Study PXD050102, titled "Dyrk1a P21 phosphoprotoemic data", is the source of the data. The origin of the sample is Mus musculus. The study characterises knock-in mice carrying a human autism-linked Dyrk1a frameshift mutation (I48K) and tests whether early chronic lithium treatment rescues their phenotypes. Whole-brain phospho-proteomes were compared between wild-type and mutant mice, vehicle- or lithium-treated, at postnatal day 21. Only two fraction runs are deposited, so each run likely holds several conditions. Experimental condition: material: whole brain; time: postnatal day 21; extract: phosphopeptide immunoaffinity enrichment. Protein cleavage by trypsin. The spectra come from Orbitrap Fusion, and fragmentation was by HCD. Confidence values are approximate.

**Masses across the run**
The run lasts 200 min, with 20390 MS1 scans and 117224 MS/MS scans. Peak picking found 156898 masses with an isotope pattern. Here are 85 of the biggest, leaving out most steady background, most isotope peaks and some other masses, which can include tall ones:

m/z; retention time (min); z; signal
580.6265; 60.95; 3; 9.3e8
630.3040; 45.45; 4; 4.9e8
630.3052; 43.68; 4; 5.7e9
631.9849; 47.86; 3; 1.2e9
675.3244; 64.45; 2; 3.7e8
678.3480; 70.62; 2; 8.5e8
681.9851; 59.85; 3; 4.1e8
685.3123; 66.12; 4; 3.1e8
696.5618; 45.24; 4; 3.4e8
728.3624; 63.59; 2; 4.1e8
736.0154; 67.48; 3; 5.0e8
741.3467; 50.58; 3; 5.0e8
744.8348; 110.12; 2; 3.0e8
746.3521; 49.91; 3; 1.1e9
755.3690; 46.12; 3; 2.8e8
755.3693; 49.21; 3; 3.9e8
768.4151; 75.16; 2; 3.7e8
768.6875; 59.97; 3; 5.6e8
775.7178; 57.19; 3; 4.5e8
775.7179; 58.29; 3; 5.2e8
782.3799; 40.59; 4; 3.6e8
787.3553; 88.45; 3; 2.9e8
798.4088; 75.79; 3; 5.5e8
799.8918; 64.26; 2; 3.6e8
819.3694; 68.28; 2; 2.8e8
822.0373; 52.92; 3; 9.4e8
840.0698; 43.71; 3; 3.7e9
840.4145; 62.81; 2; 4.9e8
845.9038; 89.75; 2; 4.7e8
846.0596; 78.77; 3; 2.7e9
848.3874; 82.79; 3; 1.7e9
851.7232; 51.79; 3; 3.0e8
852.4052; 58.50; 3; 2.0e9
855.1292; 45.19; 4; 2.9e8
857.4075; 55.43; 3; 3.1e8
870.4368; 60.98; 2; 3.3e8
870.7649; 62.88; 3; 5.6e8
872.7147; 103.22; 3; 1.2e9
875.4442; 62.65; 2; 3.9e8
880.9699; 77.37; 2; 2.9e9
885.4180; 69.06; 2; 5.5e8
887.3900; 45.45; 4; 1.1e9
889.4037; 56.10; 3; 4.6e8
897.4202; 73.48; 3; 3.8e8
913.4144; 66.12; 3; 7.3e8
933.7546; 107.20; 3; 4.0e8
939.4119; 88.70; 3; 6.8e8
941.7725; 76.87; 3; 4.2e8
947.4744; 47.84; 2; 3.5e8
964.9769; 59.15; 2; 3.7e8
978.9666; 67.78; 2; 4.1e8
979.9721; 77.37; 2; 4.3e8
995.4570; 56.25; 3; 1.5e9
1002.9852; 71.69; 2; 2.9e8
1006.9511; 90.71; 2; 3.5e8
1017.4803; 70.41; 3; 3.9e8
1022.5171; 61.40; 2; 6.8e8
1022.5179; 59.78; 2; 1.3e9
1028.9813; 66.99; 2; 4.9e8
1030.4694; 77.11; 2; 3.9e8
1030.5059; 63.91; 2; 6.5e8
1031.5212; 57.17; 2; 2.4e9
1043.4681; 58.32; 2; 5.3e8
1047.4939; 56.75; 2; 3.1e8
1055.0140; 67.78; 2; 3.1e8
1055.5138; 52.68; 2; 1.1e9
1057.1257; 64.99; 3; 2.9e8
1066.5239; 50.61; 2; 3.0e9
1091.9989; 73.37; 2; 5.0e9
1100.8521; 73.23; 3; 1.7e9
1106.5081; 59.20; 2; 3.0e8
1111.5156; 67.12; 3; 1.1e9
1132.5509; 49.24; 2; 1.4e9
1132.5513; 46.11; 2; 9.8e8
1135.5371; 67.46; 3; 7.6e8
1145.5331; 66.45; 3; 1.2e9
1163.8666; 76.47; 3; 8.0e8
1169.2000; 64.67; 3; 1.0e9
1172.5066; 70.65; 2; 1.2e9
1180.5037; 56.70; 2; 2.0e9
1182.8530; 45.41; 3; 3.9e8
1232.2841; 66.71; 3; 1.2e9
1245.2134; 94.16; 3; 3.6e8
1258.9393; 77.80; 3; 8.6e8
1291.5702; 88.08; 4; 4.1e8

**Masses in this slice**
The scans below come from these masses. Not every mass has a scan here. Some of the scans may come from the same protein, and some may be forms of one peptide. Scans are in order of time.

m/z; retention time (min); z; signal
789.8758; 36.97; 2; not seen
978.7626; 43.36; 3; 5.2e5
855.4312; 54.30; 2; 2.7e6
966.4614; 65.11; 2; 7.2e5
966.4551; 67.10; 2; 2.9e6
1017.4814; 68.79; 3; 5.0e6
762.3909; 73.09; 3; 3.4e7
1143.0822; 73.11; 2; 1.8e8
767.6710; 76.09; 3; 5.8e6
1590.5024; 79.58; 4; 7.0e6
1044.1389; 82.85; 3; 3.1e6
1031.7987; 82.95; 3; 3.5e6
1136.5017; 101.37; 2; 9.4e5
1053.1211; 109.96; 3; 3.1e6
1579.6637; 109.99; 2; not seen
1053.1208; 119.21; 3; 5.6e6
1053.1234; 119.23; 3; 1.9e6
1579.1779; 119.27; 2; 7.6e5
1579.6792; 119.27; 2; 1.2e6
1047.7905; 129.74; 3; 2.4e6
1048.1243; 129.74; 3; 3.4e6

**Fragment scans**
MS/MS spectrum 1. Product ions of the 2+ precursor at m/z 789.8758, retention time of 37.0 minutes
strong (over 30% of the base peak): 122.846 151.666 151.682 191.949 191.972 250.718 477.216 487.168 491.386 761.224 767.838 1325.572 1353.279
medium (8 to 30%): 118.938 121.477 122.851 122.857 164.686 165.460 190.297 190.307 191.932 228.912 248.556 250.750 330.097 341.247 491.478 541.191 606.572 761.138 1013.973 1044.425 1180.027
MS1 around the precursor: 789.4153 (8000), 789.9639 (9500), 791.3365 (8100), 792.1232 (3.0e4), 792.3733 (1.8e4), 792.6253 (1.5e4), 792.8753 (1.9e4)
Best hit: no confident match

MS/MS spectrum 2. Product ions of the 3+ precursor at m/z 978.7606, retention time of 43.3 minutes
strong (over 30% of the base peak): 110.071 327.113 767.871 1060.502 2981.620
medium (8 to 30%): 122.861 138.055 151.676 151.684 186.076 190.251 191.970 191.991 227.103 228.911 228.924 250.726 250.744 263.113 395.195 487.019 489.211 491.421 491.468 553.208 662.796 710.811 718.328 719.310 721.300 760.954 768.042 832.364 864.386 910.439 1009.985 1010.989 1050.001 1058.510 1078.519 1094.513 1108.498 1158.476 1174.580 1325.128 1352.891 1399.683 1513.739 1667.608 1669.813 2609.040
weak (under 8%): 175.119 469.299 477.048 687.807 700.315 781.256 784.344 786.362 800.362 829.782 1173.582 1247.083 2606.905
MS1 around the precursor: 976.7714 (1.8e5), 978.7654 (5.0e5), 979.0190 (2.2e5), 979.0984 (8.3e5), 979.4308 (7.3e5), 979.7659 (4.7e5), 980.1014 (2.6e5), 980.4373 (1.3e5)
Best hit: (ac)-M(ox)HPEPAPPPSHSNPELPVS(ph)GGSSTSGSR - speculative; alternatively (ac)-M(ox)HPEPAPPPSHSNPELPVSGGSSTS(ph)GSR - speculative; alternatively (ac)-M(ox)HPEPAPPPSHSNPELPVSGGSS(ph)TSGSR - speculative; alternatively (ac)-M(ox)HPEPAPPPSHSNPELPVSGGSSTSGS(ph)R - speculative
The peaks do not settle the modification site.
Source protein: Calcium release-activated calcium channel protein 1 (Orai1, Q8BWG9), if the peptide is right
Peaks accounted for, assuming the first: 110.071 [Imm-H], 1060.502 [y12-H3PO4], 327.113 [b2], 1399.683 [y15-H3PO4], 1058.510 [y22-H3PO4++], 227.103 [internal PE], 721.300 [b6], 864.386 [y10-H3PO4], 263.113 [b2-CH4SO], 489.211 [b4-CH4SO], 553.208 [b4], 1009.985 [y21-H3PO4++], 719.310 [b13++], 710.811 [b13-NH3++], 1050.001 [b20-H3PO4++], 1158.476 [y12], 1174.580 [y13-H3PO4 isotope], 1513.739 [y16-H3PO4], 832.364 [b15++], 395.195 [internal PEPA], 175.119 [y1], 1173.582 [y13-H3PO4]

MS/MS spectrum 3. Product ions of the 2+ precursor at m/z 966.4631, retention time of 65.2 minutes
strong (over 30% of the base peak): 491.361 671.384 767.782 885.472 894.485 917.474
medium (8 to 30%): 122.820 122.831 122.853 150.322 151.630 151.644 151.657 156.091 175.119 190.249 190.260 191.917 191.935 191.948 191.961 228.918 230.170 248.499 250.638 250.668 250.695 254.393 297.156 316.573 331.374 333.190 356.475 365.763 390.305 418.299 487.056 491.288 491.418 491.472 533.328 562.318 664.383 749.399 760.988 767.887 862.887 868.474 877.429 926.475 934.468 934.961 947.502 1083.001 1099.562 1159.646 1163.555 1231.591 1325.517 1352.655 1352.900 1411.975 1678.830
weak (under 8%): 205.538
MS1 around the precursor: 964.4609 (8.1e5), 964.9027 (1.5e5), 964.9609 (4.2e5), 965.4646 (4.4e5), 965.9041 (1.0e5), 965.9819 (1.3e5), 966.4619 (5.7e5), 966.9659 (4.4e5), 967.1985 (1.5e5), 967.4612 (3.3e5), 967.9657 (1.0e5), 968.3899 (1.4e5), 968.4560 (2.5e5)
Best hit: (tmtpro)-IDESPTM(ox)S(ph)PQLSAR - firm
Source protein: Active breakpoint cluster region-related protein (Abr, Q5SSL4)
Peaks accounted for: 671.384 [y6], 917.474 [parent-H3PO4++], 175.119 [y1], 533.328 [b2], 934.468 [parent-CH4SO++], 749.399 [b4], 418.299 [b1], 947.502 [b6], 390.305 [a1], 1163.555 [b8-H3PO4], 333.190 [y3]

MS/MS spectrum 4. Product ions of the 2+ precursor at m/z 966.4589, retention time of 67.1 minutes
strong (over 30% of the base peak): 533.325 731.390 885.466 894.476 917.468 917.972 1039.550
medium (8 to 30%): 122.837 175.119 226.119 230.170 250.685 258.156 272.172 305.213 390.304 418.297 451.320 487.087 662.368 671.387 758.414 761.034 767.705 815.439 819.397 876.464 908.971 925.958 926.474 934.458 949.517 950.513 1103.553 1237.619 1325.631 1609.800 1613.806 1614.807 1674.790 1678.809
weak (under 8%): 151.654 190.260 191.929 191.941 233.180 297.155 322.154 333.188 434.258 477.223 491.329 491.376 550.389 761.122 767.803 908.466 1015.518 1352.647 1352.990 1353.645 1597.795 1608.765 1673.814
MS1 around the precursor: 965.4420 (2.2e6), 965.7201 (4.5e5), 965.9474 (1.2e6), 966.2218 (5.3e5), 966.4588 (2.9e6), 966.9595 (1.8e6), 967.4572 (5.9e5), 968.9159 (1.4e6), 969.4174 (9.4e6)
The same precursor as scan 3, but 2 min later. A modification may sit on another residue here, which would move the fragments between the two sites. Shared peaks include scan 3's b1, b2, y1, y3 and y6.
Best hit: (tmtpro)-IDES(ph)PTM(ox)SPQLSAR - firm
Source protein: Active breakpoint cluster region-related protein (Abr, Q5SSL4)
Peaks accounted for: 917.972 [parent-H3PO4++ isotope], 917.468 [parent-H3PO4++], 533.325 [b2], 731.390 [b4-H3PO4], 1039.550 [y10-CH4SO], 934.458 [parent-CH4SO++], 418.297 [b1], 1103.553 [y10], 305.213 [tag ion], 671.387 [y6], 175.119 [y1], 390.304 [a1], 758.414 [y7], 662.368 [b3], 333.188 [y3]

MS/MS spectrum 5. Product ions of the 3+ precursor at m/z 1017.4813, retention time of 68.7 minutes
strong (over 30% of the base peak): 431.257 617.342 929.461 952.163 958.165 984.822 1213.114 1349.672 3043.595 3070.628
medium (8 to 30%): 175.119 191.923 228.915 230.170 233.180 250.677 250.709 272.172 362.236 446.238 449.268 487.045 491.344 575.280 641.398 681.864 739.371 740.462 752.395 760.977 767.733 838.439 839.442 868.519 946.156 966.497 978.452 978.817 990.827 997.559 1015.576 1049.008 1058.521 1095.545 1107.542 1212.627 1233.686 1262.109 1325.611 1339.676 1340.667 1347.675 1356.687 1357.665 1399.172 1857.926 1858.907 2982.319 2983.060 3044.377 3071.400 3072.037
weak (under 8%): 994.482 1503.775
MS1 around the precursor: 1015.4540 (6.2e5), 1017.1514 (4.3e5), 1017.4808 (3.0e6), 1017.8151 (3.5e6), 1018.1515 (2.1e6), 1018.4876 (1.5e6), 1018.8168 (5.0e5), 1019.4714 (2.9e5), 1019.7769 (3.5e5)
Best hit: (tmtpro)-GS(ph)PIVQEPEEAS(ph)EPK(tmtpro)EESSPR - firm
Source protein: Ankyrin-2 (Ank2, Q8C8R3)
Peaks accounted for: 431.257 [b2-H3PO4], 984.822 [parent-H3PO4+++], 929.461 [y14-H3PO4++], 617.342 [y8++], 997.559 [b7-H3PO4], 272.172 [y2], 641.398 [b4-H3PO4], 681.864 [y9++], 739.371 [b4], 740.462 [b5-H3PO4], 1857.926 [y14-H3PO4], 1233.686 [y8], 446.238 [y4], 1095.545 [b7], 362.236 [b1], 575.280 [y5], 868.519 [b6-H3PO4], 839.442 [b5 isotope], 838.439 [b5], 1107.542 [y17-H3PO4++], 978.452 [y14++], 966.497 [b6], 175.119 [y1]

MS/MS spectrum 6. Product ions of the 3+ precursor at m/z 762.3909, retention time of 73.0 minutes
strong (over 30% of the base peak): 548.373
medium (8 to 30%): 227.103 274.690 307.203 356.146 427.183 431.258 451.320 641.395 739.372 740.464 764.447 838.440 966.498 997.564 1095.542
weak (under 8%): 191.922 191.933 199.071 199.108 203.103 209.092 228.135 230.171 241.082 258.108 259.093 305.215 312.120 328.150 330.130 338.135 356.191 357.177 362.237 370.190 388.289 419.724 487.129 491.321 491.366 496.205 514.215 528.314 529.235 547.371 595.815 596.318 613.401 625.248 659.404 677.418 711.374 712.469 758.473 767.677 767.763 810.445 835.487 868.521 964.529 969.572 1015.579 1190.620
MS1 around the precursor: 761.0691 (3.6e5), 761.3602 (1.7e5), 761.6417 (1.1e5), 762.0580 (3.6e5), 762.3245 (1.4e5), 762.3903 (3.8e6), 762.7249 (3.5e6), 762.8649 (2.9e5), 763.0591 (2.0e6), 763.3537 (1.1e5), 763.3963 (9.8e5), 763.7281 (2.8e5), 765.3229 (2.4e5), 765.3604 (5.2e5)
Relative to scan 5, this peptide measures about 765.27 Da lighter. The peaks in common include scan 5's b1, b4, b5, b6 and b7. Shifted by that mass, divided by the ion's charge: scan 5's y14++ to 595.815 (y8++ here).
Best hit: (tmtpro)-GS(ph)PIVQEPEEASEPK(tmtpro) - firm
Source protein: Ankyrin-2 (Ank2, Q8C8R3)
Peaks accounted for: 548.373 [y2], 356.146 [internal EPE], 739.372 [b4], 431.258 [b2-H3PO4], 1095.542 [b7], 838.440 [b5], 227.103 [internal EP], 997.564 [b7-H3PO4], 764.447 [y4], 274.690 [y2++], 451.320 [y1], 966.498 [b6], 427.183 [internal PEEA], 740.464 [b5-H3PO4], 641.395 [b4-H3PO4], 199.108 [internal EP-CO], 868.521 [b6-H3PO4], 711.374 [a4], 258.108 [internal QE], 835.487 [y5], 1190.620 [y8], 659.404 [y3-H2O], 677.418 [y3], 529.235 [b2], 228.135 [internal VQ], 241.082 [internal EE-H2O], 810.445 [a5], 259.093 [internal EE], 596.318 [y8++ isotope], 305.215 [tag ion], 357.177 [internal VQE], 338.135 [internal EPE-H2O], 209.092 [internal EP-H2O], 330.130 [internal EEA], 595.815 [y8++], 528.314 [b3-H3PO4], 312.120 [internal EEA-H2O], 514.215 [internal PEEAS], 362.237 [b1], 964.529 [y6]

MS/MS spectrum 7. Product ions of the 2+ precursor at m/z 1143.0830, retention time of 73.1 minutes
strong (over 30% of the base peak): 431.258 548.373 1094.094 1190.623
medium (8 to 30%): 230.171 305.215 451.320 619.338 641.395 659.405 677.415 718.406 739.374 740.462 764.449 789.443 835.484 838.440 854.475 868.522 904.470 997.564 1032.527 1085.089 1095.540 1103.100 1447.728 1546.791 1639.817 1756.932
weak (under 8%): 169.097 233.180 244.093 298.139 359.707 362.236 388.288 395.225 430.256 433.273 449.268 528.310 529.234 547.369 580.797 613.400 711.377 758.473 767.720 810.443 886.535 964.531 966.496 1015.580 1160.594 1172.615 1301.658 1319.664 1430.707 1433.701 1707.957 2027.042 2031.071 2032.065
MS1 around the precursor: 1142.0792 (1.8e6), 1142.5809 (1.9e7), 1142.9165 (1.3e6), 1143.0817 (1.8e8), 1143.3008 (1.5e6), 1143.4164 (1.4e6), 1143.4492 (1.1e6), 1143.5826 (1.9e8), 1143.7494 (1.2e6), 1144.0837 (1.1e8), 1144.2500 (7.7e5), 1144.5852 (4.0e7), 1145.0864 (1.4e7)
The same neutral mass as scan 6, in a different charge state and at about the same time. Shared peaks include that scan's b7, y1, y2, y3, y4, y5, y6 and y8.
Best hit: (tmtpro)-GS(ph)PIVQEPEEASEPK(tmtpro) - firm
Source protein: Ankyrin-2 (Ank2, Q8C8R3)
Peaks accounted for: 548.373 [y2], 431.258 [b2-H3PO4], 1094.094 [parent-H3PO4++], 1190.623 [y8], 997.564 [b7-H3PO4], 764.449 [y4], 740.462 [b5-H3PO4], 641.395 [b4-H3PO4], 1095.540 [b7], 838.440 [b5], 868.522 [b6-H3PO4], 835.484 [y5], 659.405 [y3-H2O], 739.374 [b4], 451.320 [y1], 1756.932 [y13], 1639.817 [b13-H3PO4], 1447.728 [y10], 305.215 [tag ion], 1546.791 [y11], 677.415 [y3], 362.236 [b1], 711.377 [a4], 964.531 [y6], 1319.664 [y9], 966.496 [b6], 1430.707 [y10-NH3], 529.234 [b2], 1172.615 [y8-H2O], 1301.658 [y9-H2O], 528.310 [b3-H3PO4], 810.443 [a5]

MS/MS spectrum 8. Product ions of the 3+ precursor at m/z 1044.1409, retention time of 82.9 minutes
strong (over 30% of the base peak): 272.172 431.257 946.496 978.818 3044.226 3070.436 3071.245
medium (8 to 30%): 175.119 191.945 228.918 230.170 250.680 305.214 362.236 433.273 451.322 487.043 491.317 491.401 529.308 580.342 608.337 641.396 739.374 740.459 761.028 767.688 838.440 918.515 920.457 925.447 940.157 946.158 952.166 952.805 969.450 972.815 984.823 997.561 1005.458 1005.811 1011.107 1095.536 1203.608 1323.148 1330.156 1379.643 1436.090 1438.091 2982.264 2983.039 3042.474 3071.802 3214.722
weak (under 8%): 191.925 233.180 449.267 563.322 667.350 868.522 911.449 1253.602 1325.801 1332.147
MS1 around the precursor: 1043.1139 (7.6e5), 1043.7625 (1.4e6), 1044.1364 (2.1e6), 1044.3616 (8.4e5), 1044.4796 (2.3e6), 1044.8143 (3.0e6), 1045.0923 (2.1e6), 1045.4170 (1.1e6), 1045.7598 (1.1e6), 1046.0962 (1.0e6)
Relative to scan 5, the neutral mass is about 79.98 Da heavier. The peaks in common include scan 5's b1, b4, b5, b7, y1 and y2.
Best hit: (tmtpro)-GS(ph)PIVQEPEEAS(ph)EPK(tmtpro)EESS(ph)PR - fair; alternatively (tmtpro)-GS(ph)PIVQEPEEAS(ph)EPK(tmtpro)EES(ph)SPR - speculative
The peaks do not settle the modification site.
Source protein: Ankyrin-2 (Ank2, Q8C8R3), if the peptide is right
Peaks accounted for, assuming the first: 272.172 [y2], 431.257 [b2-H3PO4], 175.119 [y1], 838.440 [b5], 1095.536 [b7], 969.450 [y14-H3PO4++], 641.396 [b4-H3PO4], 305.214 [tag ion], 739.374 [b4], 997.561 [b7-H3PO4], 608.337 [y8-H3PO4++], 362.236 [b1], 740.459 [b5-H3PO4], 868.522 [b6-H3PO4]

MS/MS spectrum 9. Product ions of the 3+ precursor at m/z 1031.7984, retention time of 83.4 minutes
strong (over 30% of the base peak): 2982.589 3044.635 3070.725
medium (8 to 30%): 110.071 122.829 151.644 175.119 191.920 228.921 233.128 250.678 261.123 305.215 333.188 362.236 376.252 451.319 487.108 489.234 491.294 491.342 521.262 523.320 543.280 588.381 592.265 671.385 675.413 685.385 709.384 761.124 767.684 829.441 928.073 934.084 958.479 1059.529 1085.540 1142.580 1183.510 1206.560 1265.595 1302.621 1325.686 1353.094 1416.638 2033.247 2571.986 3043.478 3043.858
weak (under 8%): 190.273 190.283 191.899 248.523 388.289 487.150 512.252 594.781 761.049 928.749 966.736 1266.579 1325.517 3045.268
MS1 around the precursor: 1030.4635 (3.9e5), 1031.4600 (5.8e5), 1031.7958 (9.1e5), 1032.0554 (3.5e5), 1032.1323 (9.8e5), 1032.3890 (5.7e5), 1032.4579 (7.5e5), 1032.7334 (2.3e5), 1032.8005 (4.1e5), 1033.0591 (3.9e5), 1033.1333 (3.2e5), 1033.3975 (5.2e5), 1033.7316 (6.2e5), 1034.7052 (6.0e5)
Against scan 3, this peptide measures about 1161.46 Da heavier. Recurring here: that scan's y1, y3 and y6.
Best hit: (tmtpro)-GPPEGSETM(ox)PYIDESPTM(ox)S(ph)PQLSAR - good; alternatively (tmtpro)-GPPEGSETM(ox)PYIDESPT(ph)M(ox)SPQLSAR - speculative
The peaks do not settle the modification site.
Source protein: Active breakpoint cluster region-related protein (Abr, Q5SSL4)
Peaks accounted for, assuming the first: 1206.560 [b9], 305.215 [tag ion], 671.385 [y6], 685.385 [b4], 1059.529 [b8], 175.119 [y1], 958.479 [b7], 362.236 [b1], 333.188 [y3], 829.441 [b6], 1085.540 [y10-H3PO4], 592.265 [y10++], 1416.638 [y13-H3PO4], 1183.510 [y10], 543.280 [y10-H3PO4++]

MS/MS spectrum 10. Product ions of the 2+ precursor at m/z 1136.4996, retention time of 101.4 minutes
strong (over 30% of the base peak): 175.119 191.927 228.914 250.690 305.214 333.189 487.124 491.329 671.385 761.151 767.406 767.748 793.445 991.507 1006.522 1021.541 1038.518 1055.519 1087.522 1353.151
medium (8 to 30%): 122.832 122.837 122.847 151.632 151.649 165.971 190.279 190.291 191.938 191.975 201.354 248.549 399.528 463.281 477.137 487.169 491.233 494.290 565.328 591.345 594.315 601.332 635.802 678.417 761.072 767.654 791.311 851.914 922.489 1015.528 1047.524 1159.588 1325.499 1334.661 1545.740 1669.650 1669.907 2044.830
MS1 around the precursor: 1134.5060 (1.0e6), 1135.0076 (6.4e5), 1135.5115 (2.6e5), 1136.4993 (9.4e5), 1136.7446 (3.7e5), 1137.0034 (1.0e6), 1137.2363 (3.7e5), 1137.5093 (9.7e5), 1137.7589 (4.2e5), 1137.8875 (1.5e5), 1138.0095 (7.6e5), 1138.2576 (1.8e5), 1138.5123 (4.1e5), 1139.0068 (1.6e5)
Compared with scan 3, this peptide measures about 340.07 Da heavier. The peaks in common include that scan's y1, y3 and y6.
Best hit: (tmtpro)-PYIDES(ph)PTM(ox)S(ph)PQLSAR - good; alternatively (tmtpro)-PYIDES(ph)PT(ph)M(ox)SPQLSAR - speculative
The peaks do not settle the modification site.
Source protein: Active breakpoint cluster region-related protein (Abr, Q5SSL4)
Peaks accounted for, assuming the first: 671.385 [y6], 991.507 [b6-H3PO4], 793.445 [b4], 175.119 [y1], 1087.522 [parent-H3PO4++], 333.189 [y3], 305.214 [tag ion], 678.417 [b3], 565.328 [b2], 922.489 [b5]

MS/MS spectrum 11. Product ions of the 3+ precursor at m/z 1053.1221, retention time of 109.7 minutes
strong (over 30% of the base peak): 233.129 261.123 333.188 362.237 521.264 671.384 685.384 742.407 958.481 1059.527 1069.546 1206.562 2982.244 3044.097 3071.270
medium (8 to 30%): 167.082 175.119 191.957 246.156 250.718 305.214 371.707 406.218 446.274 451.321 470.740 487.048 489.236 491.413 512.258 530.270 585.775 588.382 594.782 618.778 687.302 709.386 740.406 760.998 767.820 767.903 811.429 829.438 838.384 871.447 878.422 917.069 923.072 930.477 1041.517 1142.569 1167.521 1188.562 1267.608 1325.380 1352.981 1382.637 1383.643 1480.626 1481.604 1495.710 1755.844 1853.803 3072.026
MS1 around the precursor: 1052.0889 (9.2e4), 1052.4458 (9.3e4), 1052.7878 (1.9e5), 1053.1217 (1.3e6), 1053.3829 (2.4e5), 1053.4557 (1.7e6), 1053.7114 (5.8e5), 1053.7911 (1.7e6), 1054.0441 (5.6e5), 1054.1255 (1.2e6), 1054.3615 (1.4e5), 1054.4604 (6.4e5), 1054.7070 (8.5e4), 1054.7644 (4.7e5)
Relative to scan 9, the neutral mass is about 63.97 Da heavier. Shared peaks include scan 9's b4, b6, b7, b8, b9, y1, y3 and y6.
Best hit: (tmtpro)-GPPEGSETM(ox)PYIDES(ph)PTMS(ph)PQLSAR - firm
Source protein: Active breakpoint cluster region-related protein (Abr, Q5SSL4)
Peaks accounted for: 671.384 [y6], 1206.562 [b9], 233.129 [internal PY-CO], 333.188 [y3], 261.123 [internal PY], 1069.546 [y10-H3PO4], 958.481 [b7], 685.384 [b4], 362.237 [b1], 1059.527 [b8], 742.407 [b5], 175.119 [y1], 740.406 [y7-H3PO4], 489.236 [internal PYID], 1142.569 [b9-CH4SO], 829.438 [b6], 871.447 [y8-H3PO4], 838.384 [y7], 446.274 [y4], 1188.562 [b9-H2O], 1480.626 [y13-H3PO4], 811.429 [b6-H2O], 246.156 [y2], 1041.517 [b8-H2O], 1167.521 [y10], 618.778 [y11-H3PO4++], 305.214 [tag ion], 1853.803 [y16-H3PO4]

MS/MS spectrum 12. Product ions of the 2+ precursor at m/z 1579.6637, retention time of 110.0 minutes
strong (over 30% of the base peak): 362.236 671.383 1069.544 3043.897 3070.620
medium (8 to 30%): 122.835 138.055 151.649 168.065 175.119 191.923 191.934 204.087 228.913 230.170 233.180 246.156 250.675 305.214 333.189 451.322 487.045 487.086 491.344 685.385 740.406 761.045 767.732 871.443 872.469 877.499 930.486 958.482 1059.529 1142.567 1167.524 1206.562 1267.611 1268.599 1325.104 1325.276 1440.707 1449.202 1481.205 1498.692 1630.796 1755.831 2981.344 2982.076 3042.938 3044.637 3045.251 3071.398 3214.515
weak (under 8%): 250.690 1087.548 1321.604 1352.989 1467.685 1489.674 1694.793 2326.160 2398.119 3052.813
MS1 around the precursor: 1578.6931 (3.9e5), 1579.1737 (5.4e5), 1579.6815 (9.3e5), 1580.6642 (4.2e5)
Best hit: (tmtpro)-GPPEGSETM(ox)PYIDES(ph)PTMS(ph)PQLSAR isolated at M+1 - firm
Source protein: Active breakpoint cluster region-related protein (Abr, Q5SSL4)
Peaks accounted for: 671.383 [y6], 362.236 [b1], 1069.544 [y10-H3PO4], 333.189 [y3], 175.119 [y1], 685.385 [b4], 958.482 [b7], 740.406 [y7-H3PO4], 1167.524 [y10], 1142.567 [b9-CH4SO], 1059.529 [b8], 1206.562 [b9], 930.486 [a7], 871.443 [y8-H3PO4], 1630.796 [b13-CH4SO], 305.214 [tag ion], 246.156 [y2], 1694.793 [b13]

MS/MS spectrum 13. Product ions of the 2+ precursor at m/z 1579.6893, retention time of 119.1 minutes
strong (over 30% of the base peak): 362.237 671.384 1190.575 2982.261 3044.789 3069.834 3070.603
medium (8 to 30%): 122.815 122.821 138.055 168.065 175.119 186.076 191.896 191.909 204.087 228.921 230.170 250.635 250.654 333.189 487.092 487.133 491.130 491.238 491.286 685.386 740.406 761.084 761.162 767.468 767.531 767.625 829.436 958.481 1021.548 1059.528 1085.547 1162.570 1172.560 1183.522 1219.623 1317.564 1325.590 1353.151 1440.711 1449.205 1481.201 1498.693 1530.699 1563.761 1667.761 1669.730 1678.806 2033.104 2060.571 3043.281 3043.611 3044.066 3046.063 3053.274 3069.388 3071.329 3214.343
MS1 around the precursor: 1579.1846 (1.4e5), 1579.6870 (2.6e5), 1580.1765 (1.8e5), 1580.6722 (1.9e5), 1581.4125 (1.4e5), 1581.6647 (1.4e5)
Best hit: (tmtpro)-GPPEGSETMPYIDES(ph)PTM(ox)S(ph)PQLSAR isolated at M+1 - firm
Source protein: Active breakpoint cluster region-related protein (Abr, Q5SSL4)
Peaks accounted for: 671.384 [y6], 362.237 [b1], 1190.575 [b9], 333.189 [y3], 685.386 [b4], 740.406 [y7-H3PO4], 1059.528 [b8], 175.119 [y1], 1162.570 [a9], 1563.761 [b12], 1183.522 [y10], 1172.560 [b9-H2O], 1085.547 [y10-H3PO4], 958.481 [b7], 1678.806 [b13], 829.436 [b6]

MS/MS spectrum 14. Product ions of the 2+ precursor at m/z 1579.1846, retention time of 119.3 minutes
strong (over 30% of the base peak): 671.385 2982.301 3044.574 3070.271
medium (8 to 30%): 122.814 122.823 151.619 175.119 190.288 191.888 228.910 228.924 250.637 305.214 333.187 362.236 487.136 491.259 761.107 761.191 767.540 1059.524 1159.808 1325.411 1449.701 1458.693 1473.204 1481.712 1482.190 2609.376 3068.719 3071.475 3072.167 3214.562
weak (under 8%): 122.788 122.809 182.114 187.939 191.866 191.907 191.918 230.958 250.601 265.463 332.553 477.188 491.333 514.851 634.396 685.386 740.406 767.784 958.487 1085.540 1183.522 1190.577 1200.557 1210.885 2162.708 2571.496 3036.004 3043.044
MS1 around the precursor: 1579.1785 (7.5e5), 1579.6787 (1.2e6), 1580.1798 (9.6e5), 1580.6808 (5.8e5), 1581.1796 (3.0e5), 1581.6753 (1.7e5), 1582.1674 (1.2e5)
Same neutral mass as scan 11, in a different charge state, but 10 min later. A modification may sit on another residue here, which would move the fragments between the two sites. Recurring here: that scan's b1, b4, b7, b8, y1, y3 and y6.
Best hit: (tmtpro)-GPPEGSETMPYIDES(ph)PTM(ox)S(ph)PQLSAR - good
Source protein: Active breakpoint cluster region-related protein (Abr, Q5SSL4)
Peaks accounted for: 671.385 [y6], 362.236 [b1], 333.187 [y3], 1059.524 [b8], 175.119 [y1], 305.214 [tag ion], 958.487 [b7], 1085.540 [y10-H3PO4], 740.406 [y7-H3PO4], 1190.577 [b9], 685.386 [b4], 1183.522 [y10]

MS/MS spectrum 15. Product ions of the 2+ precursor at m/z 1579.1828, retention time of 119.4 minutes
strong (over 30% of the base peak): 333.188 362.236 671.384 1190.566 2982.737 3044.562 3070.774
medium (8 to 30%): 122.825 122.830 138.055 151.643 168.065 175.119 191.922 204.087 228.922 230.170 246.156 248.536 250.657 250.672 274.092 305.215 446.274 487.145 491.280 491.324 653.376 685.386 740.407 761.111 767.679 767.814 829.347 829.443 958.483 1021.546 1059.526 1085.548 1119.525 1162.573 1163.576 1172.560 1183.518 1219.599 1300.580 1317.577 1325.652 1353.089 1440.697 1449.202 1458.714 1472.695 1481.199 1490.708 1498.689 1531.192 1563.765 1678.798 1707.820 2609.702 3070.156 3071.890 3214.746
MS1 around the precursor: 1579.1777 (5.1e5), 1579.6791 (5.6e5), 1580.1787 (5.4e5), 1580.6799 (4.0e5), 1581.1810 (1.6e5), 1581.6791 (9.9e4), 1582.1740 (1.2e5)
The same precursor as scan 14 and at about the same time. The peaks in common include that scan's b4, b7, b8, b9, y1, y3, y6 and y10.
Best hit: (tmtpro)-GPPEGSETMPYIDES(ph)PTM(ox)S(ph)PQLSAR - firm
Source protein: Active breakpoint cluster region-related protein (Abr, Q5SSL4)
Peaks accounted for: 671.384 [y6], 362.236 [b1], 1190.566 [b9], 333.188 [y3], 1059.526 [b8], 958.483 [b7], 685.386 [b4], 175.119 [y1], 446.274 [y4], 740.407 [y7-H3PO4], 1085.548 [y10-H3PO4], 305.215 [tag ion], 1172.560 [b9-H2O], 1678.798 [b13], 1183.518 [y10], 1563.765 [b12], 653.376 [y6-H2O], 1119.525 [y10-CH4SO], 246.156 [y2], 1163.576 [a9 isotope], 1162.573 [a9], 829.443 [b6]

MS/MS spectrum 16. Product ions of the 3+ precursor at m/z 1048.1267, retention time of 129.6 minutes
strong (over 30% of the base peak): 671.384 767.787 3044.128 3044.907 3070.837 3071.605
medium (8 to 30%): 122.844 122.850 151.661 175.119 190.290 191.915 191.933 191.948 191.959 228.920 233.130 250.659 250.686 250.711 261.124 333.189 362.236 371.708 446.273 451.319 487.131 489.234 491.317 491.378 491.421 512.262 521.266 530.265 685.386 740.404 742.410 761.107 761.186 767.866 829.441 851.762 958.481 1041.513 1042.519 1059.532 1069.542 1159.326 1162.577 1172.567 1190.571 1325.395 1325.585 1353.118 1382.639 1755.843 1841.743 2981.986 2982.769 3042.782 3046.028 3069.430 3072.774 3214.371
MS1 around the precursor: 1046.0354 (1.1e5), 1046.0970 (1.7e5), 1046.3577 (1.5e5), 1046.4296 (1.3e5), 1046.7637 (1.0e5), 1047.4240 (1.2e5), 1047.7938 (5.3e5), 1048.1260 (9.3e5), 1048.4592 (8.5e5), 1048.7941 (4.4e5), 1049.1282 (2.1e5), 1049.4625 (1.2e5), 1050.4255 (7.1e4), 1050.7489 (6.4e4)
Best hit: (tmtpro)-GPPEGSETMPYIDES(ph)PTMS(ph)PQLSAR isolated at M+1 - good; alternatively (tmtpro)-GPPEGSETMPY(ph)IDESPTMS(ph)PQLSAR isolated at M+1 - speculative
The peaks do not settle the modification site.
Source protein: Active breakpoint cluster region-related protein (Abr, Q5SSL4)
Peaks accounted for, assuming the first: 671.384 [y6], 1190.571 [b9], 333.189 [y3], 1059.532 [b8], 685.386 [b4], 1069.542 [y10-H3PO4], 362.236 [b1], 829.441 [b6], 958.481 [b7], 740.404 [y7-H3PO4], 742.410 [b5], 175.119 [y1], 489.234 [internal PYID], 1042.519 [b8-H2O isotope], 446.273 [y4], 1041.513 [b8-H2O], 1162.577 [a9], 1172.567 [b9-H2O]

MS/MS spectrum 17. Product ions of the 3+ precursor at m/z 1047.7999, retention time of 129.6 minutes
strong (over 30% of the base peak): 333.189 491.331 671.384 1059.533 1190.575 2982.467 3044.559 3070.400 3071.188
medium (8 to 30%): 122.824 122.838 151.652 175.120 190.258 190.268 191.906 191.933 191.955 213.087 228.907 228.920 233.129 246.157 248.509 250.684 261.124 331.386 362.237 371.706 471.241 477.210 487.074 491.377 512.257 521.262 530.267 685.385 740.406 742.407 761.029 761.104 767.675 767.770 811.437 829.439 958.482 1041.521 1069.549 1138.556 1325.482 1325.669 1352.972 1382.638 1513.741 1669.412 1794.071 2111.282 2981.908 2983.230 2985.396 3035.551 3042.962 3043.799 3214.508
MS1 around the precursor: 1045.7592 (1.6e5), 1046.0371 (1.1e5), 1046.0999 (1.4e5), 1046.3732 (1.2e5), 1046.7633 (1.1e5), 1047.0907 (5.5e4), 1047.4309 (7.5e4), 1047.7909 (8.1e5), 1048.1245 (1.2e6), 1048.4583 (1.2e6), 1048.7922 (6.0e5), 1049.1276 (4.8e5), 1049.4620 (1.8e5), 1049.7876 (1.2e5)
Relative to scan 11, this peptide measures about 15.97 Da lighter. The peaks in common include scan 11's b5, b6, b7, b8, y1, y2, y3 and y6. Shifted by that mass: that scan's b9 to 1190.575.
Best hit: (tmtpro)-GPPEGSETMPYIDES(ph)PTMS(ph)PQLSAR - tentative; alternatively (tmtpro)-GPPEGSETMPY(ph)IDESPTMS(ph)PQLSAR - speculative
The peaks do not settle the modification site.
Source protein: Active breakpoint cluster region-related protein (Abr, Q5SSL4)
Peaks accounted for, assuming the first: 671.384 [y6], 333.189 [y3], 1059.533 [b8], 1190.575 [b9], 742.407 [b5], 1069.549 [y10-H3PO4], 362.237 [b1], 1041.521 [b8-H2O], 740.406 [y7-H3PO4], 685.385 [b4], 829.439 [b6], 958.482 [b7], 811.437 [b6-H2O], 246.157 [y2], 175.120 [y1]

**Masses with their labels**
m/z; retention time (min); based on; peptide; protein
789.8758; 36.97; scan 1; unknown; -
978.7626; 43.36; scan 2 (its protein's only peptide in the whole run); (ac)-M(ox)HPEPAPPPSHSNPELPVS(ph)GGSSTSGSR (only a guess); Orai1, if the peptide is right (rests on one peptide)
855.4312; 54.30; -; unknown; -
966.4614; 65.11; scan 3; (tmtpro)-IDESPTM(ox)S(ph)PQLSAR; Abr
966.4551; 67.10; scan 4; (tmtpro)-IDES(ph)PTM(ox)SPQLSAR; Abr
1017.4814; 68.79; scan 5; (tmtpro)-GS(ph)PIVQEPEEAS(ph)EPK(tmtpro)EESSPR; Ank2
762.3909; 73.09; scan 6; (tmtpro)-GS(ph)PIVQEPEEASEPK(tmtpro); Ank2
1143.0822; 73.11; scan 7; (tmtpro)-GS(ph)PIVQEPEEASEPK(tmtpro); Ank2
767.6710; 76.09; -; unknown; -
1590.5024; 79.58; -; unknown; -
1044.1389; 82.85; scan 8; (tmtpro)-GS(ph)PIVQEPEEAS(ph)EPK(tmtpro)EESS(ph)PR (uncertain); Ank2, if the peptide is right
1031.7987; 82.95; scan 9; (tmtpro)-GPPEGSETM(ox)PYIDESPTM(ox)S(ph)PQLSAR (site uncertain); Abr
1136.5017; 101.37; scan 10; (tmtpro)-PYIDES(ph)PTM(ox)S(ph)PQLSAR (site uncertain); Abr
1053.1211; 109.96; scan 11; (tmtpro)-GPPEGSETM(ox)PYIDES(ph)PTMS(ph)PQLSAR; Abr
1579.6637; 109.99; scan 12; (tmtpro)-GPPEGSETM(ox)PYIDES(ph)PTMS(ph)PQLSAR isolated at M+1; Abr
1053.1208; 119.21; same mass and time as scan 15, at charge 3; (tmtpro)-GPPEGSETMPYIDES(ph)PTM(ox)S(ph)PQLSAR; Abr
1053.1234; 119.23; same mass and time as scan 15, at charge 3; (tmtpro)-GPPEGSETMPYIDES(ph)PTM(ox)S(ph)PQLSAR; Abr
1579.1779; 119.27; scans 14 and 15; (tmtpro)-GPPEGSETMPYIDES(ph)PTM(ox)S(ph)PQLSAR; Abr
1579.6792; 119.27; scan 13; (tmtpro)-GPPEGSETMPYIDES(ph)PTM(ox)S(ph)PQLSAR isolated at M+1; Abr
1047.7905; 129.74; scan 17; (tmtpro)-GPPEGSETMPYIDES(ph)PTMS(ph)PQLSAR (site uncertain); Abr
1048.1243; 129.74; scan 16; (tmtpro)-GPPEGSETMPYIDES(ph)PTMS(ph)PQLSAR isolated at M+1 (site uncertain); Abr

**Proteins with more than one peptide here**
- Scans 3, 4, 9, 10, 11, 12, 13, 14, 15, 16 and 17: 3 peptides of Active breakpoint cluster region-related protein (Abr, Q5SSL4). These scans cover residues 39-63 of its 859 residues.
- Scans 5, 6 and 7: 2 peptides of Ankyrin-2 (Ank2, Q8C8R3). These scans cover residues 3763-3783 of its 3898 residues. Scan 8 may belong here too.